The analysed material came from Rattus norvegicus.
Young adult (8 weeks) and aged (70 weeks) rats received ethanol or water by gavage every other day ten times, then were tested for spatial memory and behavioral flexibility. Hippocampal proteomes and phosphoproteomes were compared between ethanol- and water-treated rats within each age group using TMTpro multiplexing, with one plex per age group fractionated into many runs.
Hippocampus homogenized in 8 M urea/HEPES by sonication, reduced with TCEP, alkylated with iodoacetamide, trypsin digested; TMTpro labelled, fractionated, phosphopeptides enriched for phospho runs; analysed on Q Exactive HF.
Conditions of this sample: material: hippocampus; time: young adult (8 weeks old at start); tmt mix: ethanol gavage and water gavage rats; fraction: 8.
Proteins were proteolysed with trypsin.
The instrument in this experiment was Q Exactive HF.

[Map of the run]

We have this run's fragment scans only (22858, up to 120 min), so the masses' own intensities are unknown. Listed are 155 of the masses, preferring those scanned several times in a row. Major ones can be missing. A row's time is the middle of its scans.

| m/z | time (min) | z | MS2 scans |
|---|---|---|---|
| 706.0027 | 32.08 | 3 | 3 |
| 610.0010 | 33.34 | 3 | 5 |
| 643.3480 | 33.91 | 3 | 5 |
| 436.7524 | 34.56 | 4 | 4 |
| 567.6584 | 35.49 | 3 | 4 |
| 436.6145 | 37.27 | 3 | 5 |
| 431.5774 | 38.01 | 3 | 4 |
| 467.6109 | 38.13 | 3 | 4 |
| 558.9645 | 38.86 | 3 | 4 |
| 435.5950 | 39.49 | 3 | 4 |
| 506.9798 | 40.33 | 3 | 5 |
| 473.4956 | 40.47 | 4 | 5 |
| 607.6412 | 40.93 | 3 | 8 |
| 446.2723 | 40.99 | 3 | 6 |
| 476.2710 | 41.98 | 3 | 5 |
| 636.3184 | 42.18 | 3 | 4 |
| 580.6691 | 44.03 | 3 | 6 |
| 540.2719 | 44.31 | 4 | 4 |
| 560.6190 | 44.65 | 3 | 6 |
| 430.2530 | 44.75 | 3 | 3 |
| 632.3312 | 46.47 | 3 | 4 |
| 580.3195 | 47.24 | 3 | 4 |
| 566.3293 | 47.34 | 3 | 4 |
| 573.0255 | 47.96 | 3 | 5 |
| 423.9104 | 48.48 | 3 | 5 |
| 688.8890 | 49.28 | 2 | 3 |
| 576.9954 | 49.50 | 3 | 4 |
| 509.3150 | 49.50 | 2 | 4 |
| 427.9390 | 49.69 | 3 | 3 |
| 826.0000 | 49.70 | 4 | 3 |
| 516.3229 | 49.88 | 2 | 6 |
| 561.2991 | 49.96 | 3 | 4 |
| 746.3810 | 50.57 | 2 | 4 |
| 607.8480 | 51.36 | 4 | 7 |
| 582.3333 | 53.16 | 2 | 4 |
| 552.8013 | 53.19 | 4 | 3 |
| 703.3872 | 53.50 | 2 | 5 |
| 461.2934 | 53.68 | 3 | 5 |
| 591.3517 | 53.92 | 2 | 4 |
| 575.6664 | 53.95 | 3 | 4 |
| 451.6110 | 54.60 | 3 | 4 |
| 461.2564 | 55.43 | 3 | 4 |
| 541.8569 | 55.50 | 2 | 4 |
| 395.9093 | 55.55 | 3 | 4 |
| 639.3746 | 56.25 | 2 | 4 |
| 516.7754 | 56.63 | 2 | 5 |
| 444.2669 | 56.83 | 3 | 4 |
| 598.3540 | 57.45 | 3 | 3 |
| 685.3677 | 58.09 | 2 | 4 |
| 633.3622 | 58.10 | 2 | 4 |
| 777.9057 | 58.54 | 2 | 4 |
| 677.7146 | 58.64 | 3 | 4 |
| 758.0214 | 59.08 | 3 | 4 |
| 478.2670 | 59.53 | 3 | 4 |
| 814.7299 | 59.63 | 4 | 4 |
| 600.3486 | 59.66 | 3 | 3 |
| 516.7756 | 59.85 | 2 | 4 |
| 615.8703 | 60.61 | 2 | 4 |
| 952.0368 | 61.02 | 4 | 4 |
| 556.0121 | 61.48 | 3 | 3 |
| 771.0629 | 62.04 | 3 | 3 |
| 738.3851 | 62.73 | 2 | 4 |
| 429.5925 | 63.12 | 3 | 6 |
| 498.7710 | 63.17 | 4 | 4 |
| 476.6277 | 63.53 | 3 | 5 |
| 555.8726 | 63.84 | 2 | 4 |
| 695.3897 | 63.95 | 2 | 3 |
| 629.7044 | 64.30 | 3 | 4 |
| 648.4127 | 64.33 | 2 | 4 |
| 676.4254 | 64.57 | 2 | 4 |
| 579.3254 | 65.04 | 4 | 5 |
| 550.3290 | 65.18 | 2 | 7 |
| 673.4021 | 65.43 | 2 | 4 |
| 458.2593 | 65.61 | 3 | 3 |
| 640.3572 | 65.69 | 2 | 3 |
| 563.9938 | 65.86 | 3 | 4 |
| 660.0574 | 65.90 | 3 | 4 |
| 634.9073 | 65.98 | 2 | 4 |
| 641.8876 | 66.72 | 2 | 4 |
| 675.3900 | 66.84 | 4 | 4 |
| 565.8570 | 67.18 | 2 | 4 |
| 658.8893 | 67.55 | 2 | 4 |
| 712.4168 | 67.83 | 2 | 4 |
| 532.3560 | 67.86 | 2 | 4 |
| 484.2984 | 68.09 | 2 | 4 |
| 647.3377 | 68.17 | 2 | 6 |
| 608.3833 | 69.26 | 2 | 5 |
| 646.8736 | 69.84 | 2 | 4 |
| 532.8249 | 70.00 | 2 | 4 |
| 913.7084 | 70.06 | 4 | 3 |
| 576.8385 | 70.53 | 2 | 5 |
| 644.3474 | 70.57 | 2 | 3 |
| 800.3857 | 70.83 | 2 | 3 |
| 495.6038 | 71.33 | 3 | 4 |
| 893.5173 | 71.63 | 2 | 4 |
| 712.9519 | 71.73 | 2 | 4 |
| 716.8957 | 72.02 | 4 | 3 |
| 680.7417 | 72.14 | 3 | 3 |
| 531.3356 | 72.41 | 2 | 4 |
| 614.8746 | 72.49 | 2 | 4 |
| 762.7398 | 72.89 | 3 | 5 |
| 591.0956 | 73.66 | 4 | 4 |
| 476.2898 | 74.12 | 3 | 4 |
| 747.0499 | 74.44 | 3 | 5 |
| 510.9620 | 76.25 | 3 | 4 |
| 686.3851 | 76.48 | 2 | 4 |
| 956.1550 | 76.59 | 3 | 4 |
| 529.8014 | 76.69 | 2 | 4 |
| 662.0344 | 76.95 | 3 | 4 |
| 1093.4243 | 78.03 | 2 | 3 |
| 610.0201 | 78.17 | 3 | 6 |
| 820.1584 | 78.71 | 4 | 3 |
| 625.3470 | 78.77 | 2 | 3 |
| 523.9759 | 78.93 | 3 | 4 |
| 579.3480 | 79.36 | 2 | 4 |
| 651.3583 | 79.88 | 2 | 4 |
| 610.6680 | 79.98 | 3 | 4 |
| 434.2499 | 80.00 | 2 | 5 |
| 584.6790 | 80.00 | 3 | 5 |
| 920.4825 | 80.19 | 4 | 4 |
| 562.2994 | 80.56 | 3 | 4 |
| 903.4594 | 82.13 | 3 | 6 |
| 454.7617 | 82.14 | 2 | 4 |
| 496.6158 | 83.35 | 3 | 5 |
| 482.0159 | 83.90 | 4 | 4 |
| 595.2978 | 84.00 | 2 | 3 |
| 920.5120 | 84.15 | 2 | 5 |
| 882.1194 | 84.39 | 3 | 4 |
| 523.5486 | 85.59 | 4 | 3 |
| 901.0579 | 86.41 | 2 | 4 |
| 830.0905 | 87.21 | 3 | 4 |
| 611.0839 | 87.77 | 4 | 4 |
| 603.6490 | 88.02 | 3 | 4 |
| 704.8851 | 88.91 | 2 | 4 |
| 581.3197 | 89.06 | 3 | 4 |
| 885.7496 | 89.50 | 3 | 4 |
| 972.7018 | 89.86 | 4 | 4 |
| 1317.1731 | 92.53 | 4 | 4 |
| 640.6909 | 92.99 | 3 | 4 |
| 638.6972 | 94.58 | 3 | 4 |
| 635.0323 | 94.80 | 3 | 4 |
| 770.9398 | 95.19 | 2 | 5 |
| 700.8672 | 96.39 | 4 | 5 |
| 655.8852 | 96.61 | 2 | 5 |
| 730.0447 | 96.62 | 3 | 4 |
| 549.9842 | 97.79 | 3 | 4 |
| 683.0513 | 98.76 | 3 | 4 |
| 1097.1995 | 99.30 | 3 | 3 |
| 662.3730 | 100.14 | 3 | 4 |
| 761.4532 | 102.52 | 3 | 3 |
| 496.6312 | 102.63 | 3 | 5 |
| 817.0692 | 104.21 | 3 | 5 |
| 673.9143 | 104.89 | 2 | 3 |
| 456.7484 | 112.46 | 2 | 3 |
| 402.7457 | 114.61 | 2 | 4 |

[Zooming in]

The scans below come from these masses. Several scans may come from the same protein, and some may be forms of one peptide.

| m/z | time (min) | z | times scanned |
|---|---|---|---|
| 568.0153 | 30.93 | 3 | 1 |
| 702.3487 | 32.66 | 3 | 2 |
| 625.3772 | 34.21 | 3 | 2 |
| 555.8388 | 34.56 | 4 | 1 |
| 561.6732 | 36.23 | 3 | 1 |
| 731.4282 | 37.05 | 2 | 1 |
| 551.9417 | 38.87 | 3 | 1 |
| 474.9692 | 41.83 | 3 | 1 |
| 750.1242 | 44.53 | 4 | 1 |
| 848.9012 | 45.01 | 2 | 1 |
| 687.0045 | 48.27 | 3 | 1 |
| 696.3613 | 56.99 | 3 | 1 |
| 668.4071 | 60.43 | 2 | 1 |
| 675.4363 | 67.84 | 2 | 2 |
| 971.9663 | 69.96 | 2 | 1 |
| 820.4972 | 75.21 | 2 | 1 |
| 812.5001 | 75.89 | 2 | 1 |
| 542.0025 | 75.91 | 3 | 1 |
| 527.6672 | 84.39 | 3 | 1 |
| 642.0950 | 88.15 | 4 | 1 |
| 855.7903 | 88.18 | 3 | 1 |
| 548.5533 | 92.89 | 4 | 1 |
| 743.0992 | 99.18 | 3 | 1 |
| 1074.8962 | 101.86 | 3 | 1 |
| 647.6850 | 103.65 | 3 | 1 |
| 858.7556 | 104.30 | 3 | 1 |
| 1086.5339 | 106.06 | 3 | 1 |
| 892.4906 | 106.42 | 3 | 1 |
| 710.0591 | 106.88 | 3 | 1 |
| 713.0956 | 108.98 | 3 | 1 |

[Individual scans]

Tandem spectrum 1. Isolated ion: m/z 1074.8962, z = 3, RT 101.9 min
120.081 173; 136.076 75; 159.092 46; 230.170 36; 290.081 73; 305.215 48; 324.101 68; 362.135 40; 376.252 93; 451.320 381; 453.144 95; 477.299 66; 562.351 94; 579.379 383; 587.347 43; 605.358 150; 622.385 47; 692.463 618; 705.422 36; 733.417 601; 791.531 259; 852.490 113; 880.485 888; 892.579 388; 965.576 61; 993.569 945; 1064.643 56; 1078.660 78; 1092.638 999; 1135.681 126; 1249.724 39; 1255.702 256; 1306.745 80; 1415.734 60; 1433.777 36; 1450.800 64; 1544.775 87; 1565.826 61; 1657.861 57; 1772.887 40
Explained peaks: y1 +K[TMTpro] at 451.32, y2 +Q at 579.38, y3 +L at 692.46, y4 +V at 791.53, y5 +T at 892.58, y6 +W at 1078.66, y7 +G at 1135.68, y8 +N at 1249.72, y9 +G at 1306.75, y11 +GS at 1450.80, y12 +D at 1565.83, b1 +[TMTpro]-A at 376.25, b2 +T at 477.30, b3 +Q at 605.36, b4 +Q at 733.42, b5 +F at 880.49, b6 +L at 993.57, b7 +V at 1092.64, b8 +Y at 1255.70, b9 +C[Carbamidomethyl] at 1415.73, b10 +E at 1544.78, b11 +I at 1657.86, b12 +D at 1772.89, y2-NH3 at 562.35, y11-NH3 at 1433.78, b3-H2O at 587.35, a4 at 705.42, a5 at 852.49, a6 at 965.58, a7 at 1064.64, internal-C[Carbamidomethyl]E at 290.08, internal-YC[Carbamidomethyl] at 324.10, internal-YC[Carbamidomethyl]E at 453.14, imm F at 120.08, imm Y at 136.08, imm W at 159.09, tag ion at 305.22
Candidates, best first: {"[TMTpro]-ATQQFLVYC[Carbamidomethyl]EIDGSGNGWTVLQK[TMTpro]": "99%"}
From: Fibrinogen gamma chain (Fgg, P02680)

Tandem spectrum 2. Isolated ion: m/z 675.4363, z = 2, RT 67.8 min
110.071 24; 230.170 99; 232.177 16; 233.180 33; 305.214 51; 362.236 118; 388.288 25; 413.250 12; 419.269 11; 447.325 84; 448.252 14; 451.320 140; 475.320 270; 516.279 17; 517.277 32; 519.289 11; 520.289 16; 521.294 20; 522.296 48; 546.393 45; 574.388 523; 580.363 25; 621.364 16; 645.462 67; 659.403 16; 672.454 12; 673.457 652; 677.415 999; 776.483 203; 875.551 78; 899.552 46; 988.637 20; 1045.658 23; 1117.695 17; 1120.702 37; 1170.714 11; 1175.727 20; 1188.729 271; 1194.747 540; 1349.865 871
Explained peaks: y1 +K[TMTpro] at 451.32, y2 +E at 580.36, y3 +P at 677.42, y4 +V at 776.48, y5 +V at 875.55, y6 +I at 988.64, b1 +[TMTpro]-G at 362.24, b2 +I at 475.32, b3 +V at 574.39, b4 +V at 673.46, b6 +PE at 899.55, y3-H2O at 659.40, a2 at 447.33, a3 at 546.39, a4 at 645.46, prec at 1349.87, tag ion at 305.21
Candidates, best first: {"[TMTpro]-GIVVPEK[TMTpro]": "99%"}
From: Serine--tRNA ligase, cytoplasmic (Sars1, Q6P799)

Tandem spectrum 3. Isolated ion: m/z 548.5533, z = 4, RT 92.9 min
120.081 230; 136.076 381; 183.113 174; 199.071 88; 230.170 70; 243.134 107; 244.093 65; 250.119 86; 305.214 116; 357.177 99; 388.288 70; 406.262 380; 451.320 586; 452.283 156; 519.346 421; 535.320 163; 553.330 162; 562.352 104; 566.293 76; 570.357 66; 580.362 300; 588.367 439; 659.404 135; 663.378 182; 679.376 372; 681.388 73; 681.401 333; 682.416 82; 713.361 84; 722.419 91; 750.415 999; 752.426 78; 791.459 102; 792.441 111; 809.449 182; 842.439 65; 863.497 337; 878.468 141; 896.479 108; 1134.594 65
Explained peaks: y1 +K[TMTpro] at 451.32, y2 +E at 580.36, b1 +[TMTpro]-T at 406.26, b2 +I at 519.35, b3 +C[Carbamidomethyl] at 679.38, b4 +A at 750.42, b5 +I at 863.50, y2-H2O at 562.35, y4-H2O at 791.46, y4-NH3 at 792.44, a4 at 722.42, internal-LE at 243.13, internal-EN at 244.09, internal-LEN at 357.18, imm Y at 136.08, tag ion at 305.21
Candidates, best first: {"[TMTpro]-TIC[Carbamidomethyl]AILENYQTEK[TMTpro]": "99%"}
From: Serine--tRNA ligase, cytoplasmic (Sars1, Q6P799)

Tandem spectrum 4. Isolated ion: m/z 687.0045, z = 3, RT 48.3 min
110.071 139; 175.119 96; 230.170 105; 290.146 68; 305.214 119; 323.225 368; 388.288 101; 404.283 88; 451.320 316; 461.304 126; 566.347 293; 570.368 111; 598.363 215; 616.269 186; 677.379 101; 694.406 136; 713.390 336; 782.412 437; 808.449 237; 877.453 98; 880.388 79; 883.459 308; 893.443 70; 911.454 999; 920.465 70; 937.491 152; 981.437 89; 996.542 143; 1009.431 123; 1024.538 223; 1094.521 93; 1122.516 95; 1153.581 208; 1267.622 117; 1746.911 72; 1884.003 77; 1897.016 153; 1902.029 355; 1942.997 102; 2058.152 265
Explained peaks: y1 +K[TMTpro] at 451.32, y2 +D at 566.35, y3 +Q at 694.41, y4 +N at 808.45, y5 +E at 937.49, b1 +[TMTpro]-V at 404.28, b2 +G at 461.30, b3 +H at 598.36, b4 +D at 713.39, b5 +S[Phospho] at 880.39, b6 +E at 1009.43, b7 +L at 1122.52, y3-NH3 at 677.38, y5-NH3 at 920.47, b5-H3PO4 at 782.41, b6-H3PO4 at 911.45, b7-H3PO4 at 1024.54, b8-H3PO4 at 1153.58, b9-H3PO4 at 1267.62, a3 at 570.37, a6 at 981.44, a7 at 1094.52, imm H at 110.07, tag ion at 305.21
Candidates, best first: {"[TMTpro]-VGHDS[Phospho]ELENQDK[TMTpro]": "99%"}
From: Cytoplasmic dynein 1 intermediate chain 1 (Dync1i1, Q63100)

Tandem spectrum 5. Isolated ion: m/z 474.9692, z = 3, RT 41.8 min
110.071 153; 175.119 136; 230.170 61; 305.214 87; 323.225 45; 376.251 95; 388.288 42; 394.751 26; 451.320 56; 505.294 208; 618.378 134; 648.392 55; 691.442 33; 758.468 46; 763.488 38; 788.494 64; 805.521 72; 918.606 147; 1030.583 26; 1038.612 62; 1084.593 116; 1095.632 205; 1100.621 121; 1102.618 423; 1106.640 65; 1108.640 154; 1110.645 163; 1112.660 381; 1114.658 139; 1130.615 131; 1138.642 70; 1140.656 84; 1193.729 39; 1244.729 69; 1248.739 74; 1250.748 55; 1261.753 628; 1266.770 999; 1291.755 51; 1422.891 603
Explained peaks: y1 +R at 175.12, y4 +PTK[TMTpro] at 805.52, y5 +L at 918.61, b1 +[TMTpro]-A at 376.25, b2 +E at 505.29, b3 +L at 618.38, y3-NH3 at 691.44, y4-NH3 at 788.49, y4-NH3++ at 394.75, prec at 1422.89, tag ion at 305.21
Candidates, best first: {"[TMTpro]-AELPTK[TMTpro]R": "90%"}
From: Echinoderm microtubule-associated protein-like 1 (Eml1, Q4V8C3)

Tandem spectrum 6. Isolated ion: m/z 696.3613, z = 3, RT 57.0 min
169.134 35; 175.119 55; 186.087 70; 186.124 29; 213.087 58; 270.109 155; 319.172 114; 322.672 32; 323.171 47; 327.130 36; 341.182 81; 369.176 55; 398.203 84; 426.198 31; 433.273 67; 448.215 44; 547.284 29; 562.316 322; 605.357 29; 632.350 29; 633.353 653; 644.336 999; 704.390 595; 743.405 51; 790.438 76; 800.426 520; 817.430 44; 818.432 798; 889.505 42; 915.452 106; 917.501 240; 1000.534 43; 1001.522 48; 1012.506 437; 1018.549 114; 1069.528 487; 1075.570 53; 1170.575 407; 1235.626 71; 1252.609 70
Explained peaks: y1 +R at 175.12, y3 +GS at 319.17, y4 +E at 448.22, y5 +V at 547.28, y6 +P at 644.34, y6++ at 322.67, y7 +V at 743.41, y8 +G at 800.43, y9 +D at 915.45, y10 +P at 1012.51, y11 +G at 1069.53, y12 +T at 1170.58, b2 +[TMTpro]-GA at 433.27, b3 +E at 562.32, b4 +A at 633.35, b5 +A at 704.39, b6 +N at 818.43, b7 +V at 917.50, b8 +T at 1018.55, b9 +G at 1075.57, y13-NH3 at 1252.61, b8-H2O at 1000.53, b8-NH3 at 1001.52, a4 at 605.36, a6 at 790.44, a7 at 889.51, internal-AN at 186.09, internal-PD at 213.09, internal-GPD at 270.11, internal-GPDG at 327.13, internal-PDGV at 369.18
Candidates, best first: {"[TMTpro]-GAEAANVTGPDGVPVEGSR": "99%"}
From: Y-box-binding protein 3 (Ybx3, Q62764)

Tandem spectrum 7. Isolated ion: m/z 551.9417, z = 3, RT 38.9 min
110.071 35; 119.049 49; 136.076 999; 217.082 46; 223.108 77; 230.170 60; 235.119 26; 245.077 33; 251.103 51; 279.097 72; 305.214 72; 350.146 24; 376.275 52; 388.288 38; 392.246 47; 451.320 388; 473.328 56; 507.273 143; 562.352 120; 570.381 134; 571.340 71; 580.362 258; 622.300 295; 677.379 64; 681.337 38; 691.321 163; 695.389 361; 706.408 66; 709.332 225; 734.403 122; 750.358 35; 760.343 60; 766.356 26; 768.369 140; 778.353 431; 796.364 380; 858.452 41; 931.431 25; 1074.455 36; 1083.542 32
Explained peaks: y1 +K[TMTpro] at 451.32, y2 +E at 580.36, y3 +D at 695.39, y4 +Y at 858.45, b1 +[TMTpro]-S at 392.25, b2 +D at 507.27, b3 +D at 622.30, b4 +S at 709.33, b5 +S at 796.36, b7 +YD at 1074.46, y2-H2O at 562.35, y3-H2O at 677.38, b4-H2O at 691.32, b5-H2O at 778.35, a4 at 681.34, a5 at 768.37, internal-DE-CO at 217.08, internal-SY-CO at 223.11, internal-DE at 245.08, internal-SY at 251.10, internal-YD at 279.10, imm Y at 136.08, tag ion at 305.21
Candidates, best first: {"[TMTpro]-SDDSSYDEK[TMTpro]": "99%"}
From: Serine--tRNA ligase, cytoplasmic (Sars1, Q6P799)

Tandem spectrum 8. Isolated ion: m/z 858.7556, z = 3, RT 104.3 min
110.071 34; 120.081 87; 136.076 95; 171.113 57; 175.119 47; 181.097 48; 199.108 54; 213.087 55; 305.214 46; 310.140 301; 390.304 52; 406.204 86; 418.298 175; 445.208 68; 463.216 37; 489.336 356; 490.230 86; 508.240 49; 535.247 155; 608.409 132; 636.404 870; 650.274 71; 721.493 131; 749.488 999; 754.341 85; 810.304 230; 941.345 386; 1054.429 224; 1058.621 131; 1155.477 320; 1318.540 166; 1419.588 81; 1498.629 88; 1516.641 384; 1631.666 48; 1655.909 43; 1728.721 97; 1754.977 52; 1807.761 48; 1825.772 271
Explained peaks: y1 +R at 175.12, y4 +SGS at 406.20, y5 +E at 535.25, y6 +D at 650.27, y7 +C[Carbamidomethyl] at 810.30, y8 +M at 941.35, y9 +L at 1054.43, y10 +T at 1155.48, y11 +Y at 1318.54, y12 +T at 1419.59, y13 +P at 1516.64, y14 +D at 1631.67, y15 +P at 1728.72, y16 +P at 1825.77, b1 +[TMTpro]-L at 418.30, b2 +A at 489.34, b3 +F at 636.40, b4 +L at 749.49, b7 +PPD at 1058.62, y13-H2O at 1498.63, y16-H2O at 1807.76, a1 at 390.30, a3 at 608.41, a4 at 721.49, internal-PT-CO at 171.11, internal-PT-H2O at 181.10, internal-PT at 199.11, internal-PD at 213.09, internal-PPD at 310.14, internal-PTYT at 463.22, internal-PPDPT at 508.24, imm F at 120.08, imm Y at 136.08, tag ion at 305.21
Candidates, best first: {"[TMTpro]-LAFLPPDPTYTLMC[Carbamidomethyl]DESGSR": "99%"}
From: Alpha/beta hydrolase domain-containing protein 17B (Abhd17b, Q6AY17)

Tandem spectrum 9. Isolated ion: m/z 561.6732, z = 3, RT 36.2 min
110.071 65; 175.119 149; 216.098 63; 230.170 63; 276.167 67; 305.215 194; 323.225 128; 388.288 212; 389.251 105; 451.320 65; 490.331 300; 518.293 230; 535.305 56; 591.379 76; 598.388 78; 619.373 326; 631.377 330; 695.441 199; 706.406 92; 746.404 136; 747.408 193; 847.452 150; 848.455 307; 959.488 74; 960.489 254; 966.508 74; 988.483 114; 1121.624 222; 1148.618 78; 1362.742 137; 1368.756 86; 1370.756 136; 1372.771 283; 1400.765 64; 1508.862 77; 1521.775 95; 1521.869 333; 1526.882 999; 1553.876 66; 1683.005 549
Explained peaks: y1 +R at 175.12, prec at 1683.01, tag ion at 305.22
Candidates, best first: {"[TMTpro]-AK[TMTpro]TEQLSAAR": "55%", "[TMTpro]-AK[TMTpro]TENLGSVR": "5%"}
From: Spectrin beta chain (LOC314251, A6HCB4), if the peptide is right

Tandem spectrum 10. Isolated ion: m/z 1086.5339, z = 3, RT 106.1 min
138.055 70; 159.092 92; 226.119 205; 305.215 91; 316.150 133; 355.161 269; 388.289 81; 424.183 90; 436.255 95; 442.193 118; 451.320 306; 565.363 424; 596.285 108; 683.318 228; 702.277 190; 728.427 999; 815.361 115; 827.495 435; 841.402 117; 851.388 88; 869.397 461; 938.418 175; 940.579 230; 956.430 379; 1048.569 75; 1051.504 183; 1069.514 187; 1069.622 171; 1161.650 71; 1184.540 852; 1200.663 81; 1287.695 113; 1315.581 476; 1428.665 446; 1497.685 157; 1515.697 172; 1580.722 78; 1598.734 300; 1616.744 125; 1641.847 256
Explained peaks: y1 +K[TMTpro] at 451.32, y2 +N at 565.36, y3 +Y at 728.43, y4 +V at 827.50, y5 +L at 940.58, y6 +E at 1069.62, y7 +M at 1200.66, y8 +S at 1287.70, y11 +PQE at 1641.85, b1 +[TMTpro]-M at 436.26, b2 +C[Carbamidomethyl] at 596.29, b3 +S at 683.32, b4 +W at 869.40, b5 +S at 956.43, b6 +L at 1069.51, b7 +D at 1184.54, b8 +M at 1315.58, b9 +L at 1428.67, b10 +S at 1515.70, b11 +T at 1616.74, b4-H2O at 851.39, b5-H2O at 938.42, b6-H2O at 1051.50, b10-H2O at 1497.69, b11-H2O at 1598.73, a4 at 841.40, internal-PQ at 226.12, internal-SLD at 316.15, internal-PQE at 355.16, internal-PQES at 442.19, internal-PQESME at 702.28, imm W at 159.09, tag ion at 305.22
Candidates, best first: {"[TMTpro]-MC[Carbamidomethyl]SWSLDMLSTPQESMELVYNK[TMTpro]": "99%"}
From: Cytoplasmic dynein 1 intermediate chain 1 (Dync1i1, Q63100)

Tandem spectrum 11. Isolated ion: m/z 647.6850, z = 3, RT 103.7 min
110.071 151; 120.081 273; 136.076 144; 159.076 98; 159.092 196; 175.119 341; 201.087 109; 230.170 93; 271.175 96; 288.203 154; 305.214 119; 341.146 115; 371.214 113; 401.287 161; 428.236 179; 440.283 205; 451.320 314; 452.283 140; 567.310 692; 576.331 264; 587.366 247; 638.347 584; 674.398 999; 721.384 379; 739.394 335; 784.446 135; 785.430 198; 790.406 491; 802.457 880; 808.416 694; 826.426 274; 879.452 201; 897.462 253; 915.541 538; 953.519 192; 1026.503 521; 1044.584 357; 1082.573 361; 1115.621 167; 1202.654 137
Explained peaks: y1 +R at 175.12, y2 +L at 288.20, y3 +I at 401.29, y4 +W at 587.37, y5 +S at 674.40, y6 +Q at 802.46, y7 +L at 915.54, y8 +E at 1044.58, y9 +A at 1115.62, y10 +S at 1202.65, b1 +[TMTpro]-F at 452.28, b2 +D at 567.31, b3 +A at 638.35, b4 +T at 739.39, b5 +S at 826.43, b6 +A at 897.46, b7 +E at 1026.50, y2-NH3 at 271.18, y6-H2O at 784.45, y6-NH3 at 785.43, b4-H2O at 721.38, b5-H2O at 808.42, b6-H2O at 879.45, internal-SA at 159.08, internal-AE at 201.09, imm F at 120.08, imm W at 159.09, tag ion at 305.21
Candidates, best first: {"[TMTpro]-FDATSAELQSWILR": "99%"}
From: Utrophin (Utrn, G3V7L1)

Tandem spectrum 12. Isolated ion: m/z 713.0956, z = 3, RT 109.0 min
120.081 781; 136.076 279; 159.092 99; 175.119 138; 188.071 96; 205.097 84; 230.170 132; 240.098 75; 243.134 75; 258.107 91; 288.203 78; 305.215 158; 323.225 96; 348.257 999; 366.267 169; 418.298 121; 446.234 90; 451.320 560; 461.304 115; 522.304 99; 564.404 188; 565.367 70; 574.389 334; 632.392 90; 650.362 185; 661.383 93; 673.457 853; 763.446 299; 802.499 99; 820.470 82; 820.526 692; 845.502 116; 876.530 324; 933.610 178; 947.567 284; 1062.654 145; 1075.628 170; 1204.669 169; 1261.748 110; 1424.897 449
Explained peaks: y1 +R at 175.12, y2 +L at 288.20, y4 +YA at 522.30, y5 +Q at 650.36, y6 +I at 763.45, y7 +L at 876.53, y8 +A at 947.57, y9 +Q at 1075.63, y10 +E at 1204.67, b2 +[TMTpro]-GV at 461.30, b3 +L at 574.39, b4 +V at 673.46, b5 +F at 820.53, b6 +L at 933.61, b7 +E at 1062.65, b9 +QA at 1261.75, internal-EQ-H2O at 240.10, internal-LE at 243.13, internal-EQ at 258.11, imm F at 120.08, imm Y at 136.08, tag ion at 305.22
Candidates, best first: {"[TMTpro]-GVLVFLEQALIQYALR": "99%"}
From: Serine--tRNA ligase, cytoplasmic (Sars1, Q6P799)

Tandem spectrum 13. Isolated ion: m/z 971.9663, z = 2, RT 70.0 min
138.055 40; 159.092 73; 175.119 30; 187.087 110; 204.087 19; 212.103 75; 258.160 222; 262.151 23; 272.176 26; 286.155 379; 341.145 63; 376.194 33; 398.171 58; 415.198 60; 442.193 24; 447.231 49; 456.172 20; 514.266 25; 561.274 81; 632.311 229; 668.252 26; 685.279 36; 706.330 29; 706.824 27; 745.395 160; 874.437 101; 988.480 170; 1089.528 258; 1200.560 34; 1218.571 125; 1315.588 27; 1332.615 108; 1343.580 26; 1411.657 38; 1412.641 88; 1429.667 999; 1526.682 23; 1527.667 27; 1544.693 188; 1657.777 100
Explained peaks: none made
Candidates, best first: none found

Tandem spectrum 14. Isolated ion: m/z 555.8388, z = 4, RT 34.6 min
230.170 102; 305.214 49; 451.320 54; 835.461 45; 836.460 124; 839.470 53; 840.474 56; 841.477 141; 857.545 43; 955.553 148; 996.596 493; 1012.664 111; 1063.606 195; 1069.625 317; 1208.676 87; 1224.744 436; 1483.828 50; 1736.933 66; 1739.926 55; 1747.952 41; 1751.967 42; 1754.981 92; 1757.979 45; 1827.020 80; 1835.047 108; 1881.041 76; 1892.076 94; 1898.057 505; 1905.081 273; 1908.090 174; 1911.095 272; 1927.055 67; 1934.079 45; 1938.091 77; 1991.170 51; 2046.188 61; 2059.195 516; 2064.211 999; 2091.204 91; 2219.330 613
Explained peaks: y1 +K[TMTpro] at 451.32, y3 +K[TMTpro]E at 1012.66, y5 +PD at 1224.74, y8 +GSD at 1483.83, b4 at 996.60, b6 +PD at 1208.68, tag ion at 305.21
Candidates, best first: {"[TMTpro]-K[TMTpro]GSDPDK[TMTpro]EK[TMTpro]": "99%"}
From: ArfGAP with GTPase domain, ankyrin repeat and PH domain 1 (Agap1, A0A8I6AWZ3)

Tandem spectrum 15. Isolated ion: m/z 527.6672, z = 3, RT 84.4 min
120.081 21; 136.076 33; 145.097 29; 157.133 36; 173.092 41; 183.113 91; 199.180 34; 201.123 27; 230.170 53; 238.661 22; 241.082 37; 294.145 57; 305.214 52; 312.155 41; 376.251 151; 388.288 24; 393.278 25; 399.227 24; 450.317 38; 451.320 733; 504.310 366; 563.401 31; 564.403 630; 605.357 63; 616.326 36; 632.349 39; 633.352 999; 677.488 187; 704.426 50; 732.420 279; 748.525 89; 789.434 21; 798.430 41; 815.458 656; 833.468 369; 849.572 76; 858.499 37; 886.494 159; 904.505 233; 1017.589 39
Explained peaks: y1 +K[TMTpro] at 451.32, y2 +L at 564.40, y3 +L at 677.49, y4 +A at 748.53, y5 +T at 849.57, b1 +[TMTpro]-A at 376.25, b2 +Q at 504.31, b3 +E at 633.35, b4 +V at 732.42, b5 +T at 833.47, b6 +A at 904.51, b7 +L at 1017.59, b3-NH3 at 616.33, b5-H2O at 815.46, b6-H2O at 886.49, a3 at 605.36, a4 at 704.43, internal-TA-CO at 145.10, internal-TA at 173.09, internal-VT-H2O at 183.11, internal-VT at 201.12, tag ion at 305.21
Candidates, best first: {"[TMTpro]-AQEVTALLK[TMTpro]": "99%"}
From: Spectrin beta chain (LOC314251, A6HCB4)

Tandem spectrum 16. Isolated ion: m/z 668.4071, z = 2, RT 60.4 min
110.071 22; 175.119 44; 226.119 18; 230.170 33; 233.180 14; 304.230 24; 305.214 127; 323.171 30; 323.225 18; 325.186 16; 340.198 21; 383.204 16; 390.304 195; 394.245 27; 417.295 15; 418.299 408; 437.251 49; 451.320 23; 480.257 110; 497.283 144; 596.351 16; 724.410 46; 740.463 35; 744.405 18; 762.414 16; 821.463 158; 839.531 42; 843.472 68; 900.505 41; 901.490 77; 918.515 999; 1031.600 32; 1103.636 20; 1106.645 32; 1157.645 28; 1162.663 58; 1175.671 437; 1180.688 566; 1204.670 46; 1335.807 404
Explained peaks: y1 +R at 175.12, y5 at 497.28, y6 +V at 596.35, y8 +GA at 724.41, y9 +P at 821.46, y10 +P at 918.52, b1 +[TMTpro]-L at 418.30, b5 at 740.46, b6 +V at 839.53, y4-NH3 at 383.20, y5-NH3 at 480.26, y10-NH3 at 901.49, a1 at 390.30, prec at 1335.81, internal-PGA at 226.12, internal-PPGA at 323.17, internal-PGAV at 325.19, tag ion at 305.21
Candidates, best first: {"[TMTpro]-LPPGAVPPGAR": "99%"}
From: Proteasome inhibitor PI31 subunit (Psmf1, Q5XIU5)

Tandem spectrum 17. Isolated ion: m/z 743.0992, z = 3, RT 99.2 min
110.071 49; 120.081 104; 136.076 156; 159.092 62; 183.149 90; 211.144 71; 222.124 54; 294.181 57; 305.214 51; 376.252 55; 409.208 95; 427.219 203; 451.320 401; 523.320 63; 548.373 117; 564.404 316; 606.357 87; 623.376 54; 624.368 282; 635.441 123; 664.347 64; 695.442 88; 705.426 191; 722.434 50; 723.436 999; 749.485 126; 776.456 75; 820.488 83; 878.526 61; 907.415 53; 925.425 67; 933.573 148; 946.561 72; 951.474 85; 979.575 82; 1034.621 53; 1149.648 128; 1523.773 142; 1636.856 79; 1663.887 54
Explained peaks: y1 +K[TMTpro] at 451.32, y2 +L at 564.40, y3 +A at 635.44, y4 +N at 749.49, y5 +E at 878.53, y6 +T at 979.58, b1 +[TMTpro]-A at 376.25, b2 +F at 523.32, b3 +T at 624.37, b4 +V at 723.44, b5 +P at 820.49, b6 +I at 933.57, b7 +T at 1034.62, b8 +D at 1149.65, b13 at 1663.89, b3-H2O at 606.36, b4-H2O at 705.43, a4 at 695.44, internal-PI-CO at 183.15, internal-PI at 211.14, internal-PITD at 427.22, imm F at 120.08, tag ion at 305.21
Candidates, best first: {"[TMTpro]-AFTVPITDVTENALK[TMTpro]": "99%"}
From: Leucine-rich repeat-containing protein 4B (Lrrc4b, P0CC10)

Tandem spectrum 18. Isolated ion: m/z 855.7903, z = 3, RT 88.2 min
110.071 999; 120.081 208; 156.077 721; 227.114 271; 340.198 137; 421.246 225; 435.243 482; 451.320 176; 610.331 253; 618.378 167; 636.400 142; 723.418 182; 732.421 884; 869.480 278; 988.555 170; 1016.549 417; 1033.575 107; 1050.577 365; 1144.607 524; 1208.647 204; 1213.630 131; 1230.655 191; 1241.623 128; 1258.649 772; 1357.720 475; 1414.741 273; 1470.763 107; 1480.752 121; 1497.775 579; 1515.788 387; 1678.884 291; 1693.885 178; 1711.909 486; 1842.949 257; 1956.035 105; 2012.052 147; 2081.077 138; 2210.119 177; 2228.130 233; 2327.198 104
Explained peaks: y1 +H at 156.08, y2 +A at 227.11, y3 +L at 340.20, y7 at 610.33, y8 +I at 723.42, y11 +PVM at 1050.58, y13 +GT at 1208.65, b3 +[TMTpro]-ELA at 618.38, b4 +N at 732.42, b5 +H at 869.48, b5++ at 435.24, b6 +F at 1016.55, b7 +Q at 1144.61, b8 +N at 1258.65, b9 +V at 1357.72, b10 +G at 1414.74, b11 +T at 1515.79, b13 +PV at 1711.91, b14 +M at 1842.95, b15 +I at 1956.04, y17-H2O at 1678.88, b8-NH3 at 1241.62, b11-H2O at 1497.78, b13-H2O at 1693.89, a6 at 988.56, a8 at 1230.66, imm H at 110.07, imm F at 120.08
Candidates, best first: {"[TMTpro]-ELANHFQNVGTPVMIGGGVLAH": "99%"}
From: Ufm1-specific protease 2 (Ufsp2, Q5XIB4)

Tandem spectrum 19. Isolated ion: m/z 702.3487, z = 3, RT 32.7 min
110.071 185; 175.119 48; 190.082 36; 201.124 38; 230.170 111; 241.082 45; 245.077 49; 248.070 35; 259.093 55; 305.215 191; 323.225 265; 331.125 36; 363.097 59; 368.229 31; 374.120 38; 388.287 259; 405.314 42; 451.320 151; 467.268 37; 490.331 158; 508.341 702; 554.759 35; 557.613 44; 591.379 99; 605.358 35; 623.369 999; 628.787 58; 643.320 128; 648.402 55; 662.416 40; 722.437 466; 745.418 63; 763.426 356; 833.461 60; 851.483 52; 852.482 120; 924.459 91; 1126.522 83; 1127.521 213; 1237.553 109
Explained peaks: y1 +K[TMTpro] at 451.32, y2 +G at 508.34, y3 +D at 623.37, y4 +V at 722.44, y5 +E at 851.48, b2 +K[TMTpro]G at 490.33, b3 +T at 591.38, b4 +G at 648.40, b5 +D at 763.43, y3-H2O at 605.36, y5-H2O at 833.46, b5-H2O at 745.42, a1 at 405.31, internal-EE-H2O at 241.08, internal-DE at 245.08, internal-C[Carbamidomethyl]S at 248.07, internal-EE at 259.09, internal-GTGD at 331.13, internal-DC[Carbamidomethyl]S at 363.10, internal-DEE at 374.12, tag ion at 305.22
Candidates, best first: {"K[TMTpro]GTGDC[Carbamidomethyl]SDEEVDGK[TMTpro]": "95%", "[TMTpro]-KGTGDC[Carbamidomethyl]SDEEVDGK[TMTpro]": "5%"}
From: Myosin-9 (Myh9, Q62812)

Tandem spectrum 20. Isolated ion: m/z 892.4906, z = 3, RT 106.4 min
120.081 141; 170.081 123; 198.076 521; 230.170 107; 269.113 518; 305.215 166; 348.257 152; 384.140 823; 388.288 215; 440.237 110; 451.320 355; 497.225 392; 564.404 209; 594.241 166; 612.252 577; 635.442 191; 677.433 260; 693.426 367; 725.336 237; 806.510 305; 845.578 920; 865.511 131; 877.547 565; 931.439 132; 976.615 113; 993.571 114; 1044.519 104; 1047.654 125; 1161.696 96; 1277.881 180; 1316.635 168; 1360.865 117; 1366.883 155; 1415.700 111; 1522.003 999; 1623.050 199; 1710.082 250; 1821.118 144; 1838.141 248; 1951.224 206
Explained peaks: y4 at 440.24, y8 at 931.44, y9 +L at 1044.52, y12 +NSA at 1316.64, y13 +V at 1415.70, b4 at 693.43, b5 +L at 806.51, b6 +A at 877.55, b7 +V at 976.62, b8 +A at 1047.65, b10 +GG at 1161.70, imm F at 120.08, tag ion at 305.22
Candidates, best first: {"[TMTpro]-FGLALAVAGGVVNSALYNVDAGHR": "90%"}
From: Prohibitin 1 (Phb1, P67779)

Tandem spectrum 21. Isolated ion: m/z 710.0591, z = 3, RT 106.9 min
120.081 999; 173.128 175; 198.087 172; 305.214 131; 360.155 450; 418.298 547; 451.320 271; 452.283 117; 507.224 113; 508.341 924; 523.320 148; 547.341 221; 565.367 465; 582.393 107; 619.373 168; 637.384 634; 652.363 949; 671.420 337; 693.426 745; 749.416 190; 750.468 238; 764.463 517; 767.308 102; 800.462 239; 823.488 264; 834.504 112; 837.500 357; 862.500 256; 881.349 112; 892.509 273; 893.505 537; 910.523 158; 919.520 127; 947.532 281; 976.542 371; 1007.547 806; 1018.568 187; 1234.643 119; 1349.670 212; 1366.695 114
Explained peaks: y6 at 671.42, y7 +E at 800.46, y8 +F at 947.53, y9 +A at 1018.57, b1 +[TMTpro]-L at 418.30, b2 +E at 547.34, b4 +YI at 823.49, b5 +S at 910.52, b5-H2O at 892.51, imm F at 120.08, tag ion at 305.21
Candidates, best first: {"[TMTpro]-LEYISEAAFEGLVNLR": "99%"}
From: Leucine-rich repeat-containing protein 4B (Lrrc4b, P0CC10)

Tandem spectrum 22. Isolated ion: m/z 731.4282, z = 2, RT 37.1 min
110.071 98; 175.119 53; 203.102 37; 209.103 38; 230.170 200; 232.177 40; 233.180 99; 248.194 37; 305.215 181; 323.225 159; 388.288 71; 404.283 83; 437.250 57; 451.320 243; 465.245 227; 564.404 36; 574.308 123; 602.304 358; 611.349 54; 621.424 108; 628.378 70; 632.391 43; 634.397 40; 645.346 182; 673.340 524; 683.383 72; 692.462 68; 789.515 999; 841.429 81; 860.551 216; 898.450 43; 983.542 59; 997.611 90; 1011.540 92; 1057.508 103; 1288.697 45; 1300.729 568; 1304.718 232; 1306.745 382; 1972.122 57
Explained peaks: y1 +K[TMTpro] at 451.32, y2 +L at 564.40, y3 +G at 621.42, y4 +A at 692.46, y5 +P at 789.52, y6 +A at 860.55, y7 +H at 997.61, b1 +[TMTpro]-C[Carbamidomethyl] at 465.25, b2 +H at 602.30, b3 +A at 673.34, b5 +PA at 841.43, b6 +G at 898.45, b7 +L at 1011.54, a1 at 437.25, a2 at 574.31, a3 at 645.35, a7 at 983.54, internal-HA at 209.10, imm H at 110.07, tag ion at 305.22
Candidates, best first: {"[TMTpro]-C[Carbamidomethyl]HAPAGLK[TMTpro]": "99%"}
From: Leucine-rich repeat-containing protein 4B (Lrrc4b, P0CC10)

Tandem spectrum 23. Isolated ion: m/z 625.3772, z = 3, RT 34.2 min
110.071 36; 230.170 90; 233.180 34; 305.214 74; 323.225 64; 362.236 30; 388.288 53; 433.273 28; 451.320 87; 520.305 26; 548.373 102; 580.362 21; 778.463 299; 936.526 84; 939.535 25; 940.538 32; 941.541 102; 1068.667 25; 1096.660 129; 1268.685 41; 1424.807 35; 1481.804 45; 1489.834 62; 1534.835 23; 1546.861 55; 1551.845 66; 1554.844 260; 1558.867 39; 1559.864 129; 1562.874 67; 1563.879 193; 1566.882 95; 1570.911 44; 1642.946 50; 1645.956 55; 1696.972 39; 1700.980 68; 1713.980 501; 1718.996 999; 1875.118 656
Explained peaks: y1 +K[TMTpro] at 451.32, y2 +E at 580.36, y4 +PT at 778.46, b1 +[TMTpro]-G at 362.24, b2 +A at 433.27, b3 +S at 520.31, b6 +SGK[TMTpro] at 1096.66, a6 at 1068.67, tag ion at 305.21
Candidates, best first: {"[TMTpro]-GASSGK[TMTpro]PTEK[TMTpro]": "90%"}
From: Alpha/beta hydrolase domain-containing protein 17B (Abhd17b, Q6AY17)

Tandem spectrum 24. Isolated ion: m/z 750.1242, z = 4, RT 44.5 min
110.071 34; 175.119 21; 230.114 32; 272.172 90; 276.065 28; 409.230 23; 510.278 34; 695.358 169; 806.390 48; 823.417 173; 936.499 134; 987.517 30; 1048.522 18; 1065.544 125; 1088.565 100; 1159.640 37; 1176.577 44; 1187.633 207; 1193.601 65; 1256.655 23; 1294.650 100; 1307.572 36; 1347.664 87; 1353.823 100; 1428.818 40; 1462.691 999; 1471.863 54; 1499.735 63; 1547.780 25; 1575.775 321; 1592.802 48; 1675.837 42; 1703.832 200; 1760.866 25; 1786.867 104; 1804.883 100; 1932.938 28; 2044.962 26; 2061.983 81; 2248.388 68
Explained peaks: y1 +R at 175.12, y2 +P at 272.17, y3 +H at 409.23, y4 +T at 510.28, y6 +GQ at 695.36, y7 +Q at 823.42, y8 +L at 936.50, y9 +E at 1065.54, y10 +Q at 1193.60, y11 +T at 1294.65, b6 at 987.52, b7 +T at 1088.57, b8 +V at 1187.63, b9 +C[Carbamidomethyl] at 1347.66, b10 +D at 1462.69, b11 +L at 1575.78, b12 +Q at 1703.83, b13 +T at 1804.88, b14 +Q at 1932.94, b15 +E at 2061.98, y7-NH3 at 806.39, y9-NH3 at 1048.52, y10-NH3 at 1176.58, b13-H2O at 1786.87, b15-NH3 at 2044.96, a8 at 1159.64, a11 at 1547.78, a12 at 1675.84, internal-QT at 230.11, internal-C[Carbamidomethyl]D at 276.07, imm H at 110.07
Candidates, best first: {"[TMTpro]-RPGNEETVC[Carbamidomethyl]DLQTQELQGQTHPR": "99%"}
From: Monocarboxylate transporter 14 (Slc16a14, A6JWD4)

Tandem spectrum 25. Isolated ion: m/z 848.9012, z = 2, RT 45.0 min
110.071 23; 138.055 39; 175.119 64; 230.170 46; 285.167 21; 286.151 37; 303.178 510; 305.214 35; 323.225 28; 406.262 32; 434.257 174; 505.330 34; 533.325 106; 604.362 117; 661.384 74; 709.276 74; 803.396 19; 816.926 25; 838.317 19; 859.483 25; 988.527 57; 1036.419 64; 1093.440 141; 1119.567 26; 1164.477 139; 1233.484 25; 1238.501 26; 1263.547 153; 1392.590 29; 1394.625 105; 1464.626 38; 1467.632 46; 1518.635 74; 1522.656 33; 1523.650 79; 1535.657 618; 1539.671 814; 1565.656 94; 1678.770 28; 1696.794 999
Explained peaks: y1 +R at 175.12, y2 +Q at 303.18, y5 +MC[Carbamidomethyl]D at 709.28, y6 +E at 838.32, y8 +PT at 1036.42, y9 +G at 1093.44, y10 +A at 1164.48, y11 +V at 1263.55, b1 +[TMTpro]-E at 434.26, b2 +V at 533.33, b3 +A at 604.36, b4 +G at 661.38, b6 +PT at 859.48, b7 +E at 988.53, b8 +M at 1119.57, b10 +C[Carbamidomethyl]D at 1394.63, y2-H2O at 285.17, y2-NH3 at 286.15, a1 at 406.26, a2 at 505.33, prec at 1696.79, tag ion at 305.21
Candidates, best first: {"[TMTpro]-EVAGPTEMC[Carbamidomethyl]DQR": "99%"}
From: Utrophin (Utrn, G3V7L1)

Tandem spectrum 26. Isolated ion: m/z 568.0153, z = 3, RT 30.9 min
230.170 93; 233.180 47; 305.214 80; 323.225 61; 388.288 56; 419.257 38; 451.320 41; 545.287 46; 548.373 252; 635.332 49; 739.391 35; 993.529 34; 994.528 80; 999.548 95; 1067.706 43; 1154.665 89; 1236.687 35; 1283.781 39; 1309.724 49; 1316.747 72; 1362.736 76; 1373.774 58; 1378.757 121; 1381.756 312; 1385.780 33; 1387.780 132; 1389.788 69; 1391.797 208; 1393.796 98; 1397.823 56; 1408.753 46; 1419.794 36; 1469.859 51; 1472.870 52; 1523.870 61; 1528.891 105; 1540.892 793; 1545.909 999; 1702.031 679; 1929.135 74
Explained peaks: y1 +K[TMTpro] at 451.32, y2 +P at 548.37, y4 +SK[TMTpro] at 1067.71, y6 +SE at 1283.78, b1 +[TMTpro]-N at 419.26, b3 +SE at 635.33, b5 +SK[TMTpro] at 1154.67, prec at 1702.03, tag ion at 305.21
Candidates, best first: {"[TMTpro]-NSESK[TMTpro]PK[TMTpro]": "90%"}
From: Echinoderm microtubule-associated protein-like 1 (Eml1, Q4V8C3)

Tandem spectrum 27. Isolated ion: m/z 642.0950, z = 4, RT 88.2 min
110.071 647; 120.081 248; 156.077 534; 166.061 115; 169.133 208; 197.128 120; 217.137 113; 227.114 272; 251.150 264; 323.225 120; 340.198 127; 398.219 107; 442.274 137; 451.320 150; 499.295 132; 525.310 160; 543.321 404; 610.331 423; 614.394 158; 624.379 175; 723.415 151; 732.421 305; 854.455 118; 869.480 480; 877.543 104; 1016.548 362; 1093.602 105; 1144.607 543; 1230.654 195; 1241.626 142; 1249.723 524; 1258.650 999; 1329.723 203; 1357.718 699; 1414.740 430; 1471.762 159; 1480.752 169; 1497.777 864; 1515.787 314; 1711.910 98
The same neutral mass as scan 18, in a different charge state and at about the same time. Recurring here: scan 18's b10, b11, b13, y1, y2, y3, y7 and y8.
Explained peaks: y1 +H at 156.08, y2 +A at 227.11, y3 +L at 340.20, y7 at 610.33, y8 +I at 723.42, y9 +M at 854.46, b4 at 732.42, b5 +H at 869.48, b6 +F at 1016.55, b7 +Q at 1144.61, b8 +N at 1258.65, b9 +V at 1357.72, b10 +G at 1414.74, b11 +T at 1515.79, b13 +PV at 1711.91, b8-NH3 at 1241.63, b11-H2O at 1497.78, a8 at 1230.65, a9 at 1329.72, internal-PV-CO at 169.13, internal-PV at 197.13, imm H at 110.07, imm F at 120.08
Candidates, best first: {"[TMTpro]-ELANHFQNVGTPVMIGGGVLAH": "99%"}
From: Ufm1-specific protease 2 (Ufsp2, Q5XIB4)

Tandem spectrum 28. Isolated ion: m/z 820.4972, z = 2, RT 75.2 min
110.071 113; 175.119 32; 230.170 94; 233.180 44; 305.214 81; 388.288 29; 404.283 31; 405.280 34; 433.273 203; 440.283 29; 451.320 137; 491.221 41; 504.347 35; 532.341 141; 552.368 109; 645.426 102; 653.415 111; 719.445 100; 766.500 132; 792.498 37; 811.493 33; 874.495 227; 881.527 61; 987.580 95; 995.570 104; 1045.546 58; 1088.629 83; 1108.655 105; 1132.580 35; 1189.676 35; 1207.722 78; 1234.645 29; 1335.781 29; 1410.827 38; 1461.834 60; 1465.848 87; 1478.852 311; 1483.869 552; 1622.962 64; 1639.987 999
Explained peaks: y1 +K[TMTpro] at 451.32, y2 +T at 552.37, y3 +T at 653.42, y4 +L at 766.50, y5 +D at 881.53, y6 +N at 995.57, y7 +L at 1108.66, y8 +V at 1207.72, b1 +[TMTpro]-Q at 433.27, b2 +V at 532.34, b3 +L at 645.43, b5 +ND at 874.50, b6 +L at 987.58, b7 +T at 1088.63, b8 +T at 1189.68, a1 at 405.28, a2 at 504.35, prec-H2O++ at 811.49, prec at 1639.99, tag ion at 305.21
Candidates, best first: {"[TMTpro]-QVLNDLTTK[TMTpro]": "99%"}
From: Ufm1-specific protease 2 (Ufsp2, Q5XIB4)

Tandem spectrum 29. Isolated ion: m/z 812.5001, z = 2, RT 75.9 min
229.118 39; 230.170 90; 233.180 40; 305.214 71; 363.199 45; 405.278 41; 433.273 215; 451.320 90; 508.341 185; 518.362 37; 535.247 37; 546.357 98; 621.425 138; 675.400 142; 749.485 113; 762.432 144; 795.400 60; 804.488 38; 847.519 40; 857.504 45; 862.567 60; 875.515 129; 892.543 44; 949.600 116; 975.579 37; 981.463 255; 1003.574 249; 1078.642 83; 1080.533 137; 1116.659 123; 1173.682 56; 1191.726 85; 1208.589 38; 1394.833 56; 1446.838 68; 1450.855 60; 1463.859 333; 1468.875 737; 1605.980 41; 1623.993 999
Explained peaks: y1 +K[TMTpro] at 451.32, y2 +G at 508.34, y3 +L at 621.43, y4 +Q at 749.49, y5 +L at 862.57, y6 +S at 949.60, y7 +E at 1078.64, y8 +I at 1191.73, b1 +[TMTpro]-Q at 433.27, b2 +I at 546.36, b3 +E at 675.40, b4 +S at 762.43, b5 +L at 875.52, b6 +Q at 1003.57, b7 +L at 1116.66, b8 +G at 1173.68, b5-H2O at 857.50, a1 at 405.28, a2 at 518.36, a5 at 847.52, a6 at 975.58, prec at 1623.99, tag ion at 305.21
Candidates, best first: {"[TMTpro]-QIESLQLGK[TMTpro]": "99%"}
From: RAS guanyl-releasing protein 1 (Rasgrp1, Q9R1K8)

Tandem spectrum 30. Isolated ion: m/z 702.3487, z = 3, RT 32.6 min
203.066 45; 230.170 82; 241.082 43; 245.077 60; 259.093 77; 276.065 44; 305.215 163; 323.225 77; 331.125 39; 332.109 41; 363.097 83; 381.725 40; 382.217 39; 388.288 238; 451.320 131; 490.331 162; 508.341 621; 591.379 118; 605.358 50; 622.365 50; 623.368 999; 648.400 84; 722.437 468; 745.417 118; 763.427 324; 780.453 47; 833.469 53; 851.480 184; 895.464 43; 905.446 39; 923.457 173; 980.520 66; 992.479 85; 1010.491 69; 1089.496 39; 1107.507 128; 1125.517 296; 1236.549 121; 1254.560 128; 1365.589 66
The same precursor as scan 19 and at about the same time. Recurring here: that scan's b3, b4, b5, y1, y2, y3, y4 and y5.
Explained peaks: y1 +K[TMTpro] at 451.32, y2 +G at 508.34, y3 +D at 623.37, y4 +V at 722.44, y5 +E at 851.48, y6 +E at 980.52, b2 +K[TMTpro]G at 490.33, b3 +T at 591.38, b4 +G at 648.40, b5 +D at 763.43, b5++ at 382.22, b6 +C[Carbamidomethyl] at 923.46, b7 +S at 1010.49, b8 +D at 1125.52, b9 +E at 1254.56, y3-H2O at 605.36, y5-H2O at 833.47, b5-H2O at 745.42, b6-H2O at 905.45, b7-H2O at 992.48, b8-H2O at 1107.51, b9-H2O at 1236.55, b10-H2O at 1365.59, a6 at 895.46, internal-SD at 203.07, internal-EE-H2O at 241.08, internal-DE at 245.08, internal-EE at 259.09, internal-DC[Carbamidomethyl] at 276.07, internal-GTGD at 331.13, internal-SDE at 332.11, internal-DC[Carbamidomethyl]S at 363.10, tag ion at 305.22
Candidates, best first: {"K[TMTpro]GTGDC[Carbamidomethyl]SDEEVDGK[TMTpro]": "95%"}
From: Myosin-9 (Myh9, Q62812)

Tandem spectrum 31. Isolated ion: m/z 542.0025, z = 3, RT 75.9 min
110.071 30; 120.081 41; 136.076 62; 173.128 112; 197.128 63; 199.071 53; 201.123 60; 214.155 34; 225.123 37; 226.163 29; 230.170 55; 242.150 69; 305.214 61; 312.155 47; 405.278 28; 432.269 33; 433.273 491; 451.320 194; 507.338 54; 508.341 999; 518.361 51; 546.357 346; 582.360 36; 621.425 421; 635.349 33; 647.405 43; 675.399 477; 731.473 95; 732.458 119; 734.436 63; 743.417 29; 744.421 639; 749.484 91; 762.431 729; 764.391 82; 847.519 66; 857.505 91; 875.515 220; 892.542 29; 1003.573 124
The same neutral mass as scan 29, in a different charge state and at about the same time. Shared peaks include that scan's b3, b4, b5, b6, y1, y2, y3 and y4.
Explained peaks: y1 +K[TMTpro] at 451.32, y1++ at 226.16, y2 +G at 508.34, y3 +L at 621.43, y4 +Q at 749.48, b1 +[TMTpro]-Q at 433.27, b2 +I at 546.36, b3 +E at 675.40, b4 +S at 762.43, b5 +L at 875.52, b6 +Q at 1003.57, y4-H2O at 731.47, y4-NH3 at 732.46, b4-H2O at 744.42, b5-H2O at 857.51, a1 at 405.28, a2 at 518.36, a3 at 647.41, a4 at 734.44, a5 at 847.52, internal-SL-CO at 173.13, internal-SL at 201.12, internal-LQ-CO at 214.16, internal-LQ at 242.15, tag ion at 305.21
Candidates, best first: {"[TMTpro]-QIESLQLGK[TMTpro]": "99%"}
From: RAS guanyl-releasing protein 1 (Rasgrp1, Q9R1K8)

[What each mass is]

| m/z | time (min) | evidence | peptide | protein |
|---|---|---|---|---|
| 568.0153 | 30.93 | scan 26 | [TMTpro]-NSESK[TMTpro]PK[TMTpro] | Eml1 |
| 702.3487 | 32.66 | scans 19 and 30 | K[TMTpro]GTGDC[Carbamidomethyl]SDEEVDGK[TMTpro] | Myh9 |
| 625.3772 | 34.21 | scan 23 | [TMTpro]-GASSGK[TMTpro]PTEK[TMTpro] | Abhd17b |
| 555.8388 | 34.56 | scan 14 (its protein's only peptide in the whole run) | [TMTpro]-K[TMTpro]GSDPDK[TMTpro]EK[TMTpro] | Agap1 (rests on one peptide) |
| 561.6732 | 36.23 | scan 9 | [TMTpro]-AK[TMTpro]TEQLSAAR (uncertain) | Spectrin beta chain (A6HCB4), if the peptide is right |
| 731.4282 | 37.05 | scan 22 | [TMTpro]-C[Carbamidomethyl]HAPAGLK[TMTpro] | Lrrc4b |
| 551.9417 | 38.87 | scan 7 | [TMTpro]-SDDSSYDEK[TMTpro] | Sars1 |
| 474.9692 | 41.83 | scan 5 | [TMTpro]-AELPTK[TMTpro]R | Eml1 |
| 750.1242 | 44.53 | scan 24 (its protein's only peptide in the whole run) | [TMTpro]-RPGNEETVC[Carbamidomethyl]DLQTQELQGQTHPR | Slc16a14 (rests on one peptide) |
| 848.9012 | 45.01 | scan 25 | [TMTpro]-EVAGPTEMC[Carbamidomethyl]DQR | Utrn |
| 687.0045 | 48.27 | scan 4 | [TMTpro]-VGHDS[Phospho]ELENQDK[TMTpro] | Dync1i1 |
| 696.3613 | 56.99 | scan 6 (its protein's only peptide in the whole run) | [TMTpro]-GAEAANVTGPDGVPVEGSR | Ybx3 (rests on one peptide) |
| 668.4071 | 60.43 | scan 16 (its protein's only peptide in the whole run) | [TMTpro]-LPPGAVPPGAR | Psmf1 (rests on one peptide) |
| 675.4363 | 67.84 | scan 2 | [TMTpro]-GIVVPEK[TMTpro] | Sars1 |
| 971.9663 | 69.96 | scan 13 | unassigned | - |
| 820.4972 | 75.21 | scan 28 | [TMTpro]-QVLNDLTTK[TMTpro] | Ufsp2 |
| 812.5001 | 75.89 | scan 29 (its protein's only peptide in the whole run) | [TMTpro]-QIESLQLGK[TMTpro] | Rasgrp1 (rests on one peptide) |
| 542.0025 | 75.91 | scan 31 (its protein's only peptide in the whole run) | [TMTpro]-QIESLQLGK[TMTpro] | Rasgrp1 (rests on one peptide) |
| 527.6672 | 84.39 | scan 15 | [TMTpro]-AQEVTALLK[TMTpro] | Spectrin beta chain (A6HCB4) |
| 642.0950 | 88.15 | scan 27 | [TMTpro]-ELANHFQNVGTPVMIGGGVLAH | Ufsp2 |
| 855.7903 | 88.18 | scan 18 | [TMTpro]-ELANHFQNVGTPVMIGGGVLAH | Ufsp2 |
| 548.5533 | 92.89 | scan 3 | [TMTpro]-TIC[Carbamidomethyl]AILENYQTEK[TMTpro] | Sars1 |
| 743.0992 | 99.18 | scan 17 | [TMTpro]-AFTVPITDVTENALK[TMTpro] | Lrrc4b |
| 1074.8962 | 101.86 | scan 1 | [TMTpro]-ATQQFLVYC[Carbamidomethyl]EIDGSGNGWTVLQK[TMTpro] | Fgg |
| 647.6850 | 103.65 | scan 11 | [TMTpro]-FDATSAELQSWILR | Utrn |
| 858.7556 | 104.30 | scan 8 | [TMTpro]-LAFLPPDPTYTLMC[Carbamidomethyl]DESGSR | Abhd17b |
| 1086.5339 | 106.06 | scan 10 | [TMTpro]-MC[Carbamidomethyl]SWSLDMLSTPQESMELVYNK[TMTpro] | Dync1i1 |
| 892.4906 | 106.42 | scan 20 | [TMTpro]-FGLALAVAGGVVNSALYNVDAGHR | Phb1 |
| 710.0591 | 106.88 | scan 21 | [TMTpro]-LEYISEAAFEGLVNLR | Lrrc4b |
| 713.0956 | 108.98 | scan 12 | [TMTpro]-GVLVFLEQALIQYALR | Sars1 |

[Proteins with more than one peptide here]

- Scans 2, 3, 7 and 12: 4 peptides of Serine--tRNA ligase, cytoplasmic (Sars1, Q6P799). These scans cover residues 198-213, 258-266 and 436-455 of its 512 residues.
- Scans 4 and 10: 2 peptides of Cytoplasmic dynein 1 intermediate chain 1 (Dync1i1, Q63100). These scans cover residues 191-202 and 413-434 of its 643 residues.
- Scans 5 and 26: 2 peptides of Echinoderm microtubule-associated protein-like 1 (Eml1, Q4V8C3). These scans cover residues 169-175 and 213-219 of its 814 residues.
- Scans 8 and 23: 2 peptides of Alpha/beta hydrolase domain-containing protein 17B (Abhd17b, Q6AY17). These scans cover residues 26-45 and 131-140 of its 288 residues.
- Scans 11 and 25: 2 peptides of Utrophin (Utrn, G3V7L1). These scans cover residues 692-705 and 2965-2976 of its 3419 residues.
- Scans 17, 21 and 22: 3 peptides of Leucine-rich repeat-containing protein 4B (Lrrc4b, P0CC10). These scans cover residues 197-212, 342-349 and 550-564 of its 709 residues.
- Scans 18, 27 and 28: 2 peptides of Ufm1-specific protease 2 (Ufsp2, Q5XIB4). These scans cover residues 31-39 and 377-398 of its 461 residues.